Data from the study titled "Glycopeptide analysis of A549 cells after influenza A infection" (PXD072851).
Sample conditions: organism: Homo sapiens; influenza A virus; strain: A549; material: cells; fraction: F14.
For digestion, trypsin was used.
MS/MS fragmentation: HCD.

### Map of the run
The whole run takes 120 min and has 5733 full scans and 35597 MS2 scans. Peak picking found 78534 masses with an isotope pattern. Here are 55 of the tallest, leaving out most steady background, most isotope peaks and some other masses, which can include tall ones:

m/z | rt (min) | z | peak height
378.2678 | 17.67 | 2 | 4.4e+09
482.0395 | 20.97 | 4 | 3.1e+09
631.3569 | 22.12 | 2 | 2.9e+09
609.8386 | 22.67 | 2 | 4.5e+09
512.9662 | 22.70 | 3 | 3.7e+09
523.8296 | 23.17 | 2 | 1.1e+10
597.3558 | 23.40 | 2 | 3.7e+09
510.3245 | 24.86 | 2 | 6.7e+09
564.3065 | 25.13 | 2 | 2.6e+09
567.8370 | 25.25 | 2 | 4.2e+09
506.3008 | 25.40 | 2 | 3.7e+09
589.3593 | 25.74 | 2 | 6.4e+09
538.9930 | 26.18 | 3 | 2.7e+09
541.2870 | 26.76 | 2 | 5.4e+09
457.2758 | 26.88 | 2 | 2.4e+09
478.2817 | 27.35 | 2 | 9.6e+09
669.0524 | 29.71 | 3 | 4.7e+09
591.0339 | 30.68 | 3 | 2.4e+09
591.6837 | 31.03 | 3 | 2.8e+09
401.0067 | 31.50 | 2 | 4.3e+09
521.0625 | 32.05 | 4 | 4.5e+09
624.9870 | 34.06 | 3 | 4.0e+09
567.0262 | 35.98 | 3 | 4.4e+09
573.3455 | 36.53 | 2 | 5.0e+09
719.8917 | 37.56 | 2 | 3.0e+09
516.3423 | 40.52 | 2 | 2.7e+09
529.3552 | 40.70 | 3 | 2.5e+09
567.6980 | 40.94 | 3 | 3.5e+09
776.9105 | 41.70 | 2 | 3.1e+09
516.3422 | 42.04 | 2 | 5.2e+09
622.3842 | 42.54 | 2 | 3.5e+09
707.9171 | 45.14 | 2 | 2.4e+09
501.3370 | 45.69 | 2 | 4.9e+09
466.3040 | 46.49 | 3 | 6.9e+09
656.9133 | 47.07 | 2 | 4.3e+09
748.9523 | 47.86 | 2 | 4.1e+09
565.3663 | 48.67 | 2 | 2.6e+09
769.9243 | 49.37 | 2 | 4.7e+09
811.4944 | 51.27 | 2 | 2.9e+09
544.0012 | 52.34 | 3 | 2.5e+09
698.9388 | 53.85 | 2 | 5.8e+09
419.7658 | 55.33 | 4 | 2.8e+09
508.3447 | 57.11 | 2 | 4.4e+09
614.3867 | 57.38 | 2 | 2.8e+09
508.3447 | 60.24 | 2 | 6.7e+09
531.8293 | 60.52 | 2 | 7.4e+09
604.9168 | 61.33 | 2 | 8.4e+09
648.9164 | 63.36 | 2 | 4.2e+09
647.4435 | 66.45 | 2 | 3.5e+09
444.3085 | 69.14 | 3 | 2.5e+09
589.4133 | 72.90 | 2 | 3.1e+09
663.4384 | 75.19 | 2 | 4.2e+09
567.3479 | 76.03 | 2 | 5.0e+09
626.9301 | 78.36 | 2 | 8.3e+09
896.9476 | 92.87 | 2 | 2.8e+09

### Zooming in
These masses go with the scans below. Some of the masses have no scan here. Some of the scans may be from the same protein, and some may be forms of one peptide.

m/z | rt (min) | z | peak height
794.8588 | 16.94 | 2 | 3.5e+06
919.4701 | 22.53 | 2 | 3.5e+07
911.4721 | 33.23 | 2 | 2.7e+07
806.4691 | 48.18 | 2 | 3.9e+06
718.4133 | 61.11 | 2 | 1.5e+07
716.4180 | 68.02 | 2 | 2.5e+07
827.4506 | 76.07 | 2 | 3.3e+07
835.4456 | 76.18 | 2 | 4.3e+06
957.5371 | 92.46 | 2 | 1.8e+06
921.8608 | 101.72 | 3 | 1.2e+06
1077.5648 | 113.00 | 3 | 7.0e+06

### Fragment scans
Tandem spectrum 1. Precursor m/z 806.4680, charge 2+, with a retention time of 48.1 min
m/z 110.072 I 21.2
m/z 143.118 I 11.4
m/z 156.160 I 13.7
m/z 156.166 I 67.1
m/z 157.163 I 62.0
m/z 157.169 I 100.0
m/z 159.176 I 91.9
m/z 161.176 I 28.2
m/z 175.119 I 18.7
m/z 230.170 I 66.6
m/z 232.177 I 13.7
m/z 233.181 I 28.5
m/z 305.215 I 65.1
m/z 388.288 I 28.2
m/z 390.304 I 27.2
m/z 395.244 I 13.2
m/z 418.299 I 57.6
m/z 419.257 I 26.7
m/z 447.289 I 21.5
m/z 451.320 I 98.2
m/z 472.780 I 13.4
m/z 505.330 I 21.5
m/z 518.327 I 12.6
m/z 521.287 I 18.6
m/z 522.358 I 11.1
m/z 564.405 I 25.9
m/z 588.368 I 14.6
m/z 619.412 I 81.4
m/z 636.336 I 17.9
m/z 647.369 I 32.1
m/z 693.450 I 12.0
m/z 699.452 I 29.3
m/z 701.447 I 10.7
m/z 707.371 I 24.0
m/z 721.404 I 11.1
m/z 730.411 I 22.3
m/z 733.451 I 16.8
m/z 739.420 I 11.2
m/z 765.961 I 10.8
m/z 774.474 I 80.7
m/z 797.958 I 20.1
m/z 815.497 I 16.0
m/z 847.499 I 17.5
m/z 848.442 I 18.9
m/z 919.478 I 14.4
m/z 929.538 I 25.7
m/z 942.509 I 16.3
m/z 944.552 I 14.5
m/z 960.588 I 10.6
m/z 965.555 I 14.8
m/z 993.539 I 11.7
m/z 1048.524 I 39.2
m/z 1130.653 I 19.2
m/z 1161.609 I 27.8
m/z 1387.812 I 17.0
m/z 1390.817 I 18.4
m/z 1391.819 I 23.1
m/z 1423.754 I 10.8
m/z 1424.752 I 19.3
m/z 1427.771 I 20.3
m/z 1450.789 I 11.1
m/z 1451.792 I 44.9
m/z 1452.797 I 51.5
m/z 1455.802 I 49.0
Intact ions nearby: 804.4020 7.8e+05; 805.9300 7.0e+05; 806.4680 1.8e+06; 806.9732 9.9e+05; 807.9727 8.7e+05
First choice: [+304.2071]-ISM[+15.9949]INNPAK[+304.2071]
Match probability: 90%
Identified fragments: 305.22 is tag ion; 390.30 is a1; 418.30 is b1; 451.32 is y1; 505.33 is b2; 522.36 is y2; 588.37 is b3-CH4SO; 619.41 is y3; 733.45 is y4; 774.47 is p-CH4SO 2+; 797.96 is p-NH3 2+; 815.50 is b5-CH4SO; 847.50 is y5; 929.54 is b6-CH4SO; 960.59 is y6; 993.54 is b6; 1130.65 is y8-CH4SO

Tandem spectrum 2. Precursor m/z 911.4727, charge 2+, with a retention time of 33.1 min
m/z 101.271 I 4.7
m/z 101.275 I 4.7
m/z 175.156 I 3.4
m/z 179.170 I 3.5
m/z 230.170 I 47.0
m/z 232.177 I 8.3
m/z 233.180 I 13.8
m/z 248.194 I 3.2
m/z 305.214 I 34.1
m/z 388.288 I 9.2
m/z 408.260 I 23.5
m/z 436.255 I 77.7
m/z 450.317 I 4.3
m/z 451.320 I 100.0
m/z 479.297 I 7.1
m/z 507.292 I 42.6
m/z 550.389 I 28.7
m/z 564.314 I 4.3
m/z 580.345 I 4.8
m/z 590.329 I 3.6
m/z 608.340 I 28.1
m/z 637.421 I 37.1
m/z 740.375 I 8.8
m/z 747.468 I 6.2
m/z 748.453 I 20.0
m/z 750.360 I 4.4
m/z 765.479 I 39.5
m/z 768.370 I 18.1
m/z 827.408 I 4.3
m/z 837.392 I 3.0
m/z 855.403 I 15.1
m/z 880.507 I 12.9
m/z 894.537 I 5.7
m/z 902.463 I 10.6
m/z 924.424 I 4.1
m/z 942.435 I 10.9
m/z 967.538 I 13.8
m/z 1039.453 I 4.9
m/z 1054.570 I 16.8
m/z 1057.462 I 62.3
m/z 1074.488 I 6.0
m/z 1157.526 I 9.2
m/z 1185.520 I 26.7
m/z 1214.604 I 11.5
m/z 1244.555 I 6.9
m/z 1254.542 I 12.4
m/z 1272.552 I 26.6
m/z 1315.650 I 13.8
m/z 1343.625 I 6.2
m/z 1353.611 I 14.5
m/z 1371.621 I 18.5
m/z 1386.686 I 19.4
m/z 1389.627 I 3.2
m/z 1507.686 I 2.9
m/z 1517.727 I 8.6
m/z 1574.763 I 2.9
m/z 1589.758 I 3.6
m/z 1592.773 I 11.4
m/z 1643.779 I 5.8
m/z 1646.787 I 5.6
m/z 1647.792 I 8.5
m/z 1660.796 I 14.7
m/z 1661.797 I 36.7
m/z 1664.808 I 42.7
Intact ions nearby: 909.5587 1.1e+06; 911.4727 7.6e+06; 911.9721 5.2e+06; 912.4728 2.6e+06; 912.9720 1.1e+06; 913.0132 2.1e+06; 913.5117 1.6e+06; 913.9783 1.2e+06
First choice: [+304.2071]-MATC[+57.0215]SSDQSVK[+304.2071]
Match probability: 99%
Identified fragments: 305.21 is tag ion; 408.26 is a1; 436.26 is b1; 451.32 is y1; 479.30 is a2; 507.29 is b2; 550.39 is y2; 580.35 is a3; 590.33 is b3-H2O; 608.34 is b3; 637.42 is y3; 740.38 is a4; 747.47 is y4-H2O; 748.45 is y4-NH3; 750.36 is b4-H2O; 765.48 is y4; 768.37 is b4; 827.41 is a5; 837.39 is b5-H2O; 855.40 is b5; 880.51 is y5; 902.46 is p-H2O 2+; 924.42 is b6-H2O; 942.44 is b6; 967.54 is y6; 1039.45 is b7-H2O; 1054.57 is y7; 1057.46 is b7; 1157.53 is a8; 1185.52 is b8; 1214.60 is y8; 1244.56 is a9; 1254.54 is b9-H2O; 1272.55 is b9; 1315.65 is y9; 1343.63 is a10; 1353.61 is b10-H2O; 1371.62 is b10; 1386.69 is y10

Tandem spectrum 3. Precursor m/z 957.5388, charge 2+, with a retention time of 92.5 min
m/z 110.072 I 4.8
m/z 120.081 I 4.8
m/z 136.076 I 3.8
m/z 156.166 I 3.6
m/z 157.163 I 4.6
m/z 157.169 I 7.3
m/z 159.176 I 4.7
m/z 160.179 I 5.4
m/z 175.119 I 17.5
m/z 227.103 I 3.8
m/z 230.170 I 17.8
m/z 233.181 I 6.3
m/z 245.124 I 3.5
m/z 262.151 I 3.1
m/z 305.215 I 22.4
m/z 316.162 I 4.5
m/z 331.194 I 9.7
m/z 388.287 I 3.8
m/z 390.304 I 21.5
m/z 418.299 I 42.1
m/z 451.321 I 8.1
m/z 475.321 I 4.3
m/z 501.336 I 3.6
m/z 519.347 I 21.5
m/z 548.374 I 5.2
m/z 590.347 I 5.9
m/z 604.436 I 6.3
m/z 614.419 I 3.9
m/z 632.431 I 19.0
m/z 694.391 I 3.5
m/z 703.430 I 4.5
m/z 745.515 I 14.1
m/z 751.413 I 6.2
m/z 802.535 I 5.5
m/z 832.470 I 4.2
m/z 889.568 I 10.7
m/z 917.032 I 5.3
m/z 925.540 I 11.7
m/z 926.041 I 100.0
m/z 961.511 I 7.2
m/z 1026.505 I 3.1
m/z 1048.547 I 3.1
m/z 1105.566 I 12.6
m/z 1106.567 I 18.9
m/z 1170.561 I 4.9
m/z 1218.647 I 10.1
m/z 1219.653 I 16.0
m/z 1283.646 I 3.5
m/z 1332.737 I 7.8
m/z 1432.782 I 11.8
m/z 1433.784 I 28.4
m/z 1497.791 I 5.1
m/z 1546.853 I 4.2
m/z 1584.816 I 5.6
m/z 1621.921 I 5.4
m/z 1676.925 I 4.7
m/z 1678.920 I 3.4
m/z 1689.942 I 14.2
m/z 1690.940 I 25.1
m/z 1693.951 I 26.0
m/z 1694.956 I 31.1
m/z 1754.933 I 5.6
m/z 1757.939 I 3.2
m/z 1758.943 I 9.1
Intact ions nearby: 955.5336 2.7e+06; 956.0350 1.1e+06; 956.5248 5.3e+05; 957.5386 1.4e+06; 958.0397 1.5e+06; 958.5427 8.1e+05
First choice: [+304.2071]-ITILGSPSM[+15.9949]GVYLSR
Match probability: 99%
Identified fragments: 136.08 is Imm-Y; 175.12 is y1; 245.12 is y2-NH3; 262.15 is y2; 305.22 is tag ion; 390.30 is a1; 418.30 is b1; 501.34 is b2-H2O; 519.35 is b2; 604.44 is a3; 614.42 is b3-H2O; 632.43 is b3; 694.39 is y6; 745.52 is b4; 802.54 is b5; 889.57 is b6; 925.54 is p-CH4SO 2+; 961.51 is y9-CH4SO; 1048.55 is y10-CH4SO; 1105.57 is y11-CH4SO; 1218.65 is y12-CH4SO; 1432.78 is y14-CH4SO

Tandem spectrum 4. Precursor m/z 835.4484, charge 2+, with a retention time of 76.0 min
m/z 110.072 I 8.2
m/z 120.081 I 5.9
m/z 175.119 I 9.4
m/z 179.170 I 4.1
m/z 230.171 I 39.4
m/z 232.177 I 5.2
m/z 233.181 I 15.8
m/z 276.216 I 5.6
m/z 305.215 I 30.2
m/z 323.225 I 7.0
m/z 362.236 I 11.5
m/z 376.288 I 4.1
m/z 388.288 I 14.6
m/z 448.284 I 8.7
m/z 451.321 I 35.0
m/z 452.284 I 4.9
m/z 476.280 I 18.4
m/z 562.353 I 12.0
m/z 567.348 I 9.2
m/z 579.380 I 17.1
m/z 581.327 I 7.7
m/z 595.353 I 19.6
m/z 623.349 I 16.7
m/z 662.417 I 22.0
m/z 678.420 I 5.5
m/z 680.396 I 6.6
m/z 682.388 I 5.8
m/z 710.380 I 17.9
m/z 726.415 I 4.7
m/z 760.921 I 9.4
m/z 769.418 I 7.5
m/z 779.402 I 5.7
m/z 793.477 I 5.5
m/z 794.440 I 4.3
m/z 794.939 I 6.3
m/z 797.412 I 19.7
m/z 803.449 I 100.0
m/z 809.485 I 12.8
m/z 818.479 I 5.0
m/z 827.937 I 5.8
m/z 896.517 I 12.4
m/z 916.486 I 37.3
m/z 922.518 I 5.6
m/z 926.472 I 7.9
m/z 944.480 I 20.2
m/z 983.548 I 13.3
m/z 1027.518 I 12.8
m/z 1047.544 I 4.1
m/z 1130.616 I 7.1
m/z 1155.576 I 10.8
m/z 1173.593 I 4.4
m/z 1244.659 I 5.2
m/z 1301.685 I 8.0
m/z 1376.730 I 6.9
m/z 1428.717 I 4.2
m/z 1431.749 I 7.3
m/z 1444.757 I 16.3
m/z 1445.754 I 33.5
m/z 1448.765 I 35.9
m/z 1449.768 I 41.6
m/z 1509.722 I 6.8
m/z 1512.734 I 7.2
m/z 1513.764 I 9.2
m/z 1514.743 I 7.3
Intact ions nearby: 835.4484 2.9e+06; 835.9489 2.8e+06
First choice: [+304.2071]-GNFSSFM[+15.9949]QK[+304.2071]
Match probability: 99%
Identified fragments: 120.08 is Imm-F; 305.22 is tag ion; 362.24 is b1; 448.28 is a2; 451.32 is y1; 476.28 is b2; 562.35 is y2-NH3; 579.38 is y2; 595.35 is a3; 623.35 is b3; 662.42 is y3-CH4SO; 682.39 is a4; 710.38 is b4; 726.42 is y3; 769.42 is a5; 779.40 is b5-H2O; 797.41 is b5; 803.45 is p-CH4SO 2+; 809.49 is y4-CH4SO; 896.52 is y5-CH4SO; 916.49 is a6; 926.47 is b6-H2O; 944.48 is b6; 983.55 is y6-CH4SO; 1027.52 is b7-CH4SO; 1047.54 is y6; 1130.62 is y7-CH4SO; 1155.58 is b8-CH4SO; 1244.66 is y8-CH4SO

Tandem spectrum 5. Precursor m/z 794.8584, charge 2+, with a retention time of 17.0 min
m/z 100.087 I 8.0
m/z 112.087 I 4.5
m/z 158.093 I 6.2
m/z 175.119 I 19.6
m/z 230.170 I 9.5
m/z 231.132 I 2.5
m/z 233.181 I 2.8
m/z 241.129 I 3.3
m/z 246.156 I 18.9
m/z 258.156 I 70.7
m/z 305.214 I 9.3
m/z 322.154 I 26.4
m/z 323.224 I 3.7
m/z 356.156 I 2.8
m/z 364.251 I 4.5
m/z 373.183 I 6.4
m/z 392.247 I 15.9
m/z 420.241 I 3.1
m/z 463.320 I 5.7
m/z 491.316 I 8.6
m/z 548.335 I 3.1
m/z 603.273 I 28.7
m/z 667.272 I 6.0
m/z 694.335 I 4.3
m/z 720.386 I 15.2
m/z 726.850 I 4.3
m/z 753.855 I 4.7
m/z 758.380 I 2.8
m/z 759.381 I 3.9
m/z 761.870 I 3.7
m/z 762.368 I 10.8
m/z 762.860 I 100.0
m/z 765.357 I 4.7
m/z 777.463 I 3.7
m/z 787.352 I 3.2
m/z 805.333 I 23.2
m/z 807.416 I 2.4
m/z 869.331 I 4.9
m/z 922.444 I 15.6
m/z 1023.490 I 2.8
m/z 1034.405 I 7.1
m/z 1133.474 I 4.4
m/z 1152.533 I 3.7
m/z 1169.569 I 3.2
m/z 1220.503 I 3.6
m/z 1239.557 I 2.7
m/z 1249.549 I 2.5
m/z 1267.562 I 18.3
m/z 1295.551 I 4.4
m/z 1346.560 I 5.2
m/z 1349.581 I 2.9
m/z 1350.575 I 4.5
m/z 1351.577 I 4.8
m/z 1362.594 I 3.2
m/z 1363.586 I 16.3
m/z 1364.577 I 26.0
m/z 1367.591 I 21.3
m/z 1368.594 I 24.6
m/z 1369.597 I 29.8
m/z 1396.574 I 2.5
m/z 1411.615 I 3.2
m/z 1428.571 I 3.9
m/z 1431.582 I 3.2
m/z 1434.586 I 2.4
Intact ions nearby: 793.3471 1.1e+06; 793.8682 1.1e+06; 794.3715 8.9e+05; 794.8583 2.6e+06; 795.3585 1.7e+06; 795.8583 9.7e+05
First choice: [+304.2071]-SVGGDSDTEDM[+15.9949]R
Match probability: 99%
Identified fragments: 112.09 is Imm-R-NH3; 158.09 is y1-NH3; 175.12 is y1; 258.16 is y2-CH4SO; 305.21 is tag ion; 322.15 is y2; 364.25 is a1; 373.18 is y3-CH4SO; 392.25 is b1; 463.32 is a2; 491.32 is b2; 548.34 is b3; 603.27 is y5-CH4SO; 667.27 is y5; 720.39 is b5; 762.86 is p-CH4SO 2+; 805.33 is y7-CH4SO; 807.42 is b6; 869.33 is y7; 922.44 is b7; 1023.49 is b8; 1034.41 is y10-CH4SO; 1133.47 is y11-CH4SO; 1152.53 is b9; 1249.55 is b10-H2O; 1267.56 is b10; 1396.57 is b11-H2O

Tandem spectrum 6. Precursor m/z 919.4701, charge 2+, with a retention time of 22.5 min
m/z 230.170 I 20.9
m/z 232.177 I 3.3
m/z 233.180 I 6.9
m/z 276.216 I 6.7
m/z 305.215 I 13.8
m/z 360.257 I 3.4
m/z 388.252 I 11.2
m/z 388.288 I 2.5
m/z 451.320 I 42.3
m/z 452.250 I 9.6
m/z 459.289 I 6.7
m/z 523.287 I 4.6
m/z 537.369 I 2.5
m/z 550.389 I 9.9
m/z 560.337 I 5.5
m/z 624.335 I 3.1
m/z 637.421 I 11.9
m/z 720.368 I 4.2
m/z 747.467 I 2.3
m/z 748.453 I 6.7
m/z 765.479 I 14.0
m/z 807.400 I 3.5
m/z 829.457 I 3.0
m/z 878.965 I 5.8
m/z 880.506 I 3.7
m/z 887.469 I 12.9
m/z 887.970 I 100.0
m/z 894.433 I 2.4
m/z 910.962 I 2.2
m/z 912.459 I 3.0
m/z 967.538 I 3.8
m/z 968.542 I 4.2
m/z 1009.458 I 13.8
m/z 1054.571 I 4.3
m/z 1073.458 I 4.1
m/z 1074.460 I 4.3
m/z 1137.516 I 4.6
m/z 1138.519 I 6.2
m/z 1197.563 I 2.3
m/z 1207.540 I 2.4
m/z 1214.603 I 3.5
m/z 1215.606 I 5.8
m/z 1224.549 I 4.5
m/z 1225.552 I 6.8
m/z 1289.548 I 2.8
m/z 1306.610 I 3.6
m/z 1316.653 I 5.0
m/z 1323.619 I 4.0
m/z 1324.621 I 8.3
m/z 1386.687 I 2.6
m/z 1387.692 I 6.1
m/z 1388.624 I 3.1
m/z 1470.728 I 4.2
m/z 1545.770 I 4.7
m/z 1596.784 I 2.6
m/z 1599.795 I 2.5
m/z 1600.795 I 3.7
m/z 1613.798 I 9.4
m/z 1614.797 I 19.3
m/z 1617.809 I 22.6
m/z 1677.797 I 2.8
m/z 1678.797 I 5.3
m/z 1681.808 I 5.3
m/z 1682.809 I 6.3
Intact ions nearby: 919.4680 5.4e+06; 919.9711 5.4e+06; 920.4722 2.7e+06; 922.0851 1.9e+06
Compared with scan 2, the neutral mass is about 15.99 Da heavier. Shared peaks include scan 2's y2, y3, y4, y5, y6, y7, y8 and y10. Shifted by that mass: that scan's b1 to 452.25, b2 to 523.29, b3 to 624.34, b7 to 1073.46.
First choice: [+304.2071]-M[+15.9949]ATC[+57.0215]SSDQSVK[+304.2071]
Match probability: 99%
Identified fragments: 305.22 is tag ion; 451.32 is y1; 452.25 is b1; 459.29 is b2-CH4SO; 523.29 is b2; 550.39 is y2; 560.34 is b3-CH4SO; 624.34 is b3; 637.42 is y3; 720.37 is b4-CH4SO; 747.47 is y4-H2O; 748.45 is y4-NH3; 765.48 is y4; 807.40 is b5-CH4SO; 880.51 is y5; 887.47 is p-CH4SO 2+; 894.43 is b6-CH4SO; 910.96 is p-NH3 2+; 967.54 is y6; 968.54 is y6 isotope; 1009.46 is b7-CH4SO; 1054.57 is y7; 1073.46 is b7; 1074.46 is b7 isotope; 1137.52 is b8-CH4SO; 1138.52 is b8-CH4SO isotope; 1214.60 is y8; 1224.55 is b9-CH4SO; 1225.55 is b9-CH4SO isotope; 1323.62 is b10-CH4SO; 1386.69 is y10

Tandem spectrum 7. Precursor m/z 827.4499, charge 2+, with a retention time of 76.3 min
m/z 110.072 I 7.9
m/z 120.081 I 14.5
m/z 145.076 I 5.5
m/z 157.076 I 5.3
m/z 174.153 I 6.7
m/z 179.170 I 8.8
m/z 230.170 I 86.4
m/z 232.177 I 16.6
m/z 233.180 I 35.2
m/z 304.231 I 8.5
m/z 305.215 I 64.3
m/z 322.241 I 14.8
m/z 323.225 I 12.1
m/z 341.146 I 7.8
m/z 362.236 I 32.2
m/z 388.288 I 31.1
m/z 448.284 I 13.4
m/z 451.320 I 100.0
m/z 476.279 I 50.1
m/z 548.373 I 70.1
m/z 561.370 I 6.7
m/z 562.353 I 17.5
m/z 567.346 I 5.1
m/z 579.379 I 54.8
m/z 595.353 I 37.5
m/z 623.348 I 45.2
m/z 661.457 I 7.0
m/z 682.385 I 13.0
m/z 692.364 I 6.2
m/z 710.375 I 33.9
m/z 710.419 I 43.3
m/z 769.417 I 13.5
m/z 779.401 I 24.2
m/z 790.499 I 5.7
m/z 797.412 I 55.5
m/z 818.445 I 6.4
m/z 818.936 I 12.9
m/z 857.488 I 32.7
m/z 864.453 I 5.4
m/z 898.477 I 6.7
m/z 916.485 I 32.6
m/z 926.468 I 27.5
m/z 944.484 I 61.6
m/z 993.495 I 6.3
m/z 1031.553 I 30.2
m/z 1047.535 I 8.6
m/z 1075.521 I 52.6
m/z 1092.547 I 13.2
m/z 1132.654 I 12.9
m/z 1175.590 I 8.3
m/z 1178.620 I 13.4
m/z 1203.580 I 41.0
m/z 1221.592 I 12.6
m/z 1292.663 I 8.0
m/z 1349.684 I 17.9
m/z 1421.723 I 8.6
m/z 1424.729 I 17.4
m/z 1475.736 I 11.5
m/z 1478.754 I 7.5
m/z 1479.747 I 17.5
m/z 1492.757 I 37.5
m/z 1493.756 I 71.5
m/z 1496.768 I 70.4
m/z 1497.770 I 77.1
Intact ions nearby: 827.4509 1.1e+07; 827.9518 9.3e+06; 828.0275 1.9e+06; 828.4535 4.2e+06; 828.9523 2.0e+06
Against scan 4, this peptide measures about 16.00 Da lighter. Recurring here: that scan's b1, b2, b3, b4, b5, b6, y1 and y2. Shifted by that mass: scan 4's y3 to 710.42, y6 to 1031.55.
First choice: [+304.2071]-GNFSSFMQK[+304.2071]
Match probability: 99%
Identified fragments: 120.08 is Imm-F; 305.22 is tag ion; 362.24 is b1; 448.28 is a2; 451.32 is y1; 476.28 is b2; 561.37 is y2-H2O; 562.35 is y2-NH3; 579.38 is y2; 595.35 is a3; 623.35 is b3; 682.39 is a4; 692.36 is b4-H2O; 710.38 is b4; 710.42 is y3; 769.42 is a5; 779.40 is b5-H2O; 797.41 is b5; 818.45 is p-H2O 2+; 818.94 is p-NH3 2+; 857.49 is y4; 916.49 is a6; 926.47 is b6-H2O; 944.48 is b6; 1031.55 is y6; 1075.52 is b7; 1175.59 is a8; 1178.62 is y7; 1203.58 is b8; 1292.66 is y8

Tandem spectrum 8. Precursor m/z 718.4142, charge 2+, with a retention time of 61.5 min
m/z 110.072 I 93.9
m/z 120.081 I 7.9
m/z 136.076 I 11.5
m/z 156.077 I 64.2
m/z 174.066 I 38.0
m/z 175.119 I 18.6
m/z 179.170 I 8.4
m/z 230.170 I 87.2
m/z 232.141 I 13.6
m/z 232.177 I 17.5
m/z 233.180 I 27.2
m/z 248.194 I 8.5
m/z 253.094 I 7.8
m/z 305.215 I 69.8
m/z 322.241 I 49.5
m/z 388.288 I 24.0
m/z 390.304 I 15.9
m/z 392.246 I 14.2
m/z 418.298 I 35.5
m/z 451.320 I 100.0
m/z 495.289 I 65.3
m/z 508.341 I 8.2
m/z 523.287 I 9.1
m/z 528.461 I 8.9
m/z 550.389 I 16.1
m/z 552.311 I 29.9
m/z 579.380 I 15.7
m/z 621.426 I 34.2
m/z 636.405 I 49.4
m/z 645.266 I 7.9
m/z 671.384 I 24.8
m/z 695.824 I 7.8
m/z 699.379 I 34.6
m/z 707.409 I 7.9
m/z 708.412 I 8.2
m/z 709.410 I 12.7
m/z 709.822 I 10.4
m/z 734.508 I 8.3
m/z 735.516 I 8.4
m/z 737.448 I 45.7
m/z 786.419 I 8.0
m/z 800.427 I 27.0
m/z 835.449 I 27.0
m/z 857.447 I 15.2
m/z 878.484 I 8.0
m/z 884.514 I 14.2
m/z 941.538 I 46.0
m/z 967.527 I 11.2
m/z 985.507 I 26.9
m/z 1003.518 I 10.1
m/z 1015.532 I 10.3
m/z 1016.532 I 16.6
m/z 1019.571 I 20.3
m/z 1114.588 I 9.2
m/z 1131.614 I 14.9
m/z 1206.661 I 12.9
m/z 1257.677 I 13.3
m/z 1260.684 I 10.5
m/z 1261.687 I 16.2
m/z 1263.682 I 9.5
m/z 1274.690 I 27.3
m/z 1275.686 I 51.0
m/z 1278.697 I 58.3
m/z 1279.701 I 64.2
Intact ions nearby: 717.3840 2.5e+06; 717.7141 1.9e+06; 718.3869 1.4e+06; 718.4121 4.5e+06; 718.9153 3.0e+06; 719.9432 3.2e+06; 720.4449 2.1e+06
First choice: [+304.2071]-W[+3.9949]GFTGQK[+304.2071]
Match probability: 90%
Identified fragments: 120.08 is Imm-F; 305.22 is tag ion; 451.32 is y1; 495.29 is b1; 552.31 is b2; 579.38 is y2; 636.41 is y3; 671.38 is a3; 699.38 is b3; 709.41 is p-H2O 2+; 737.45 is y4; 800.43 is b4; 857.45 is b5; 884.51 is y5; 941.54 is y6; 985.51 is b6

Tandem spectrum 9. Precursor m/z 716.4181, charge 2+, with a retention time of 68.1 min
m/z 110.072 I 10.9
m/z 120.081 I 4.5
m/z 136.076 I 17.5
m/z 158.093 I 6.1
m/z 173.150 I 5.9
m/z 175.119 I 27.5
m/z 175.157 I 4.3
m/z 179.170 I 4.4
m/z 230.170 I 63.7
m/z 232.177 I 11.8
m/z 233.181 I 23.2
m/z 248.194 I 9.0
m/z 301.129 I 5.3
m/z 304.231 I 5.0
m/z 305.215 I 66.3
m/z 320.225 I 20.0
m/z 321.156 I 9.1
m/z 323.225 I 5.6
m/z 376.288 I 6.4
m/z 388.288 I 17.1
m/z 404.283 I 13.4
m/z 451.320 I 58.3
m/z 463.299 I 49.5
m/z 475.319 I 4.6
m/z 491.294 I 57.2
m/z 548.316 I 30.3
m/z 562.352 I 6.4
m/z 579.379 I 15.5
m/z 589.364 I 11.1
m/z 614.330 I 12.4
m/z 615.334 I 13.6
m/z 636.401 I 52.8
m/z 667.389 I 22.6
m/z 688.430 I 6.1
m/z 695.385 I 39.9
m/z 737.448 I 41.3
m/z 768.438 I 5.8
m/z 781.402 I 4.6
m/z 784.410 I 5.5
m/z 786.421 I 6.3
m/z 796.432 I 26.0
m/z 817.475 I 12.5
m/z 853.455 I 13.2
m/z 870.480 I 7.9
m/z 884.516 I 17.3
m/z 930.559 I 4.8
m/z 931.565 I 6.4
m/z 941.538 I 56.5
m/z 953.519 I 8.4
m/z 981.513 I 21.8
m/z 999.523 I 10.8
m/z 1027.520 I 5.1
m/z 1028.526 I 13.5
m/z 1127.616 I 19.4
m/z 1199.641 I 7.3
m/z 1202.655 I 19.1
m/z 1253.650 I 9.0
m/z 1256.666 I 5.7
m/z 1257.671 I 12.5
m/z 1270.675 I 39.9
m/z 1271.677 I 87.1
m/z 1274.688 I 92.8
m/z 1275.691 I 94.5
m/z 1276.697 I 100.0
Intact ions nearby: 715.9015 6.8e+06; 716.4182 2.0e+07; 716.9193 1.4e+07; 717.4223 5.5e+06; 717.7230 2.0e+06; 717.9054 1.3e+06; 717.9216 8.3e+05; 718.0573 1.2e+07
Relative to scan 8, this peptide measures about 3.99 Da lighter. Shared peaks include that scan's y1, y2, y3, y4, y5 and y6. Shifted by that mass: scan 8's b1 to 491.29, b2 to 548.32, b3 to 695.39, b4 to 796.43, b5 to 853.46.
First choice: [+304.2071]-WGFTGQK[+304.2071]
Match probability: 99%
Identified fragments: 120.08 is Imm-F; 305.22 is tag ion; 451.32 is y1; 463.30 is a1; 491.29 is b1; 548.32 is b2; 562.35 is y2-NH3; 579.38 is y2; 636.40 is y3; 667.39 is a3; 695.39 is b3; 737.45 is y4; 768.44 is a4; 796.43 is b4; 853.46 is b5; 884.52 is y5; 941.54 is y6; 953.52 is a6; 981.51 is b6
Likely also present: [+304.2071]-VANVELYYR [z=2] - 175.12 is y1; 475.32 is b2; 589.36 is b3; 614.33 is y4; 688.43 is b4; 817.48 is b5; 930.56 is b6; 1027.52 is y8

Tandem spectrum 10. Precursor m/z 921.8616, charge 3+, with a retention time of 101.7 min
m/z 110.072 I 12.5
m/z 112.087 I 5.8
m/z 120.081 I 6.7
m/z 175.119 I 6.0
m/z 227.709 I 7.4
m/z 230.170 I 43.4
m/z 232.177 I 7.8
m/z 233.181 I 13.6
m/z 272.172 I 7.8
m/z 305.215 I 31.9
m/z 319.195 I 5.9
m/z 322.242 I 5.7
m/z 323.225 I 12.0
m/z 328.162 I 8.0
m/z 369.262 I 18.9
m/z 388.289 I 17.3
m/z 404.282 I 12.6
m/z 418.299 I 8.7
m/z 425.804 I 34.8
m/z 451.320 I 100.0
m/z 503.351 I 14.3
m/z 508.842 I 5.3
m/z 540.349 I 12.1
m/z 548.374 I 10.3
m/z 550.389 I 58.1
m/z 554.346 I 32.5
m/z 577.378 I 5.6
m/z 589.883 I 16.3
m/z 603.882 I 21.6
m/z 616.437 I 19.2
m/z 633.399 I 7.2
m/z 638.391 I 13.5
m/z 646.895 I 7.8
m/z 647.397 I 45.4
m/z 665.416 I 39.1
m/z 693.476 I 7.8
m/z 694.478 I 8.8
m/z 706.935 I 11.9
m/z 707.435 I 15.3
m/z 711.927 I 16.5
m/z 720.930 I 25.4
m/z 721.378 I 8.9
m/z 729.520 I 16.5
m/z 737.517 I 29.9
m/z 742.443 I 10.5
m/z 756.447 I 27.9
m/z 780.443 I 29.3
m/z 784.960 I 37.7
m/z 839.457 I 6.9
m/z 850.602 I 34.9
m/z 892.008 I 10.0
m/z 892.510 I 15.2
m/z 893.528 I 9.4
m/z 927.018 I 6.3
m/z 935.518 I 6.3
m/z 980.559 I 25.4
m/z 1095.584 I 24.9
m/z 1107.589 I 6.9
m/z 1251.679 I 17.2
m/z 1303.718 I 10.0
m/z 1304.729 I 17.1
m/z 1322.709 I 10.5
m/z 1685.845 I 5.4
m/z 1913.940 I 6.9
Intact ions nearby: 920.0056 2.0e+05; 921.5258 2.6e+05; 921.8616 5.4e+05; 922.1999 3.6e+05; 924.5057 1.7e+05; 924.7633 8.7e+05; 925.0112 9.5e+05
First choice: [+304.2071]-K[+304.2071]LPC[+57.0215]VSFAGVDSLDDVK[+304.2071] with an M+1 precursor
Match probability: 99%
Identified fragments: 120.08 is Imm-F; 305.22 is tag ion; 369.26 is b1 2+; 425.80 is b2 2+; 451.32 is y1; 550.39 is y2; 554.35 is b4 2+; 603.88 is b5 2+; 638.39 is b6-H2O 2+; 647.40 is b6 2+; 665.42 is y3; 711.93 is b7-H2O 2+; 720.93 is b7 2+; 737.52 is b1; 756.45 is b8 2+; 780.44 is y4; 784.96 is b9 2+; 850.60 is b2; 892.01 is b11 2+; 892.51 is b11 2+ isotope; 893.53 is y5; 927.02 is b12-NH3 2+; 935.52 is b12 2+; 980.56 is y6; 1095.58 is y7; 1251.68 is y9; 1322.71 is y10

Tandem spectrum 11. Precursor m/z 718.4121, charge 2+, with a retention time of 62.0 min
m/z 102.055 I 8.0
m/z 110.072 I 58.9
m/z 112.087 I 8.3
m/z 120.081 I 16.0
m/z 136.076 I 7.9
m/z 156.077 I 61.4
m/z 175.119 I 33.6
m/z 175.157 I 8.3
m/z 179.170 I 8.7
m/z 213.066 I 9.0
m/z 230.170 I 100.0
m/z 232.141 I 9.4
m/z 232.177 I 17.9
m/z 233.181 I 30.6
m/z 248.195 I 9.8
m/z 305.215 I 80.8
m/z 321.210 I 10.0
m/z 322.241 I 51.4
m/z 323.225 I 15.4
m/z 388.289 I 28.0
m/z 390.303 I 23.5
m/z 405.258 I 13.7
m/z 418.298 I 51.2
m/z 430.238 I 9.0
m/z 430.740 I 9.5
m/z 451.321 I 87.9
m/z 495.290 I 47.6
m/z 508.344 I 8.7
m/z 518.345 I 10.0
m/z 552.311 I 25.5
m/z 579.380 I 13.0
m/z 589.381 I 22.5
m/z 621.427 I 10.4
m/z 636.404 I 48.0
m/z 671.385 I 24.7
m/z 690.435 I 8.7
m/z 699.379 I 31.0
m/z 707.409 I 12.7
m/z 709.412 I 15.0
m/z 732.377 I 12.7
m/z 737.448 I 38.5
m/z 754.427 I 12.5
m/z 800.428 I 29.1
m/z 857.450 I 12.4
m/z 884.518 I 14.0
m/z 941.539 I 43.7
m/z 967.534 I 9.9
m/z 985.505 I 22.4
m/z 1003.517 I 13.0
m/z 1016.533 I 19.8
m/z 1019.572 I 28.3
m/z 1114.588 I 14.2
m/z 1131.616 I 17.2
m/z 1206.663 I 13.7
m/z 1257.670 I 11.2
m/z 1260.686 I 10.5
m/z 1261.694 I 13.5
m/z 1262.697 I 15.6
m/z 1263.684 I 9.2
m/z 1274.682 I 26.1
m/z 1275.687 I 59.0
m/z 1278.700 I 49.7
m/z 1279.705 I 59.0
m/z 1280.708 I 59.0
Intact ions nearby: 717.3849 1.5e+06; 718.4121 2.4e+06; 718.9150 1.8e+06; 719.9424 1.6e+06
Same precursor as scan 8. Shared peaks include scan 8's b5, b6, y1, y2, y3, y4, y5 and y6.
First choice: [+304.2071]-W[+3.9949]GFTGQK[+304.2071]
Match probability: 90%
Identified fragments: 120.08 is Imm-F; 305.22 is tag ion; 451.32 is y1; 495.29 is b1; 552.31 is b2; 579.38 is y2; 636.40 is y3; 671.39 is a3; 699.38 is b3; 709.41 is p-H2O 2+; 737.45 is y4; 800.43 is b4; 857.45 is b5; 884.52 is y5; 941.54 is y6; 985.51 is b6

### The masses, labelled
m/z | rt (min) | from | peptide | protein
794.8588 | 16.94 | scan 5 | [+304.2071]-SVGGDSDTEDM[+15.9949]R | TASOR
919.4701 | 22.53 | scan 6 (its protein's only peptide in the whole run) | [+304.2071]-M[+15.9949]ATC[+57.0215]SSDQSVK[+304.2071] | SEH1L (rests on one peptide)
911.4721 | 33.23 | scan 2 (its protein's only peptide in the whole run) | [+304.2071]-MATC[+57.0215]SSDQSVK[+304.2071] | SEH1L (rests on one peptide)
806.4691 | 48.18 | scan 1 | [+304.2071]-ISM[+15.9949]INNPAK[+304.2071] | UGGT1
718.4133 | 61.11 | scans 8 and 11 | [+304.2071]-W[+3.9949]GFTGQK[+304.2071] | UGGT1
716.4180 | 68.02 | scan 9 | [+304.2071]-WGFTGQK[+304.2071] | UGGT1
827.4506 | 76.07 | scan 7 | [+304.2071]-GNFSSFMQK[+304.2071] | GFPT1
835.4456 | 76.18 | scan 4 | [+304.2071]-GNFSSFM[+15.9949]QK[+304.2071] | GFPT1
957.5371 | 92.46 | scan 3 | [+304.2071]-ITILGSPSM[+15.9949]GVYLSR | TASOR
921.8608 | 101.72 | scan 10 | [+304.2071]-K[+304.2071]LPC[+57.0215]VSFAGVDSLDDVK[+304.2071] with an M+1 precursor | TASOR
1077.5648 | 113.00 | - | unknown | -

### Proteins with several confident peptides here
- Scans 1, 8, 9 and 11: 2 peptides of UDP-glucose:glycoprotein glucosyltransferase 1 (UGGT1, Q9NYU2). These scans cover residues 793-801 and 1238-1244 of its 1555 residues.
- Scans 3, 5 and 10: 3 peptides of Protein TASOR (TASOR, Q9UK61). These scans cover residues 206-220, 694-705 and 1299-1315 of its 1670 residues.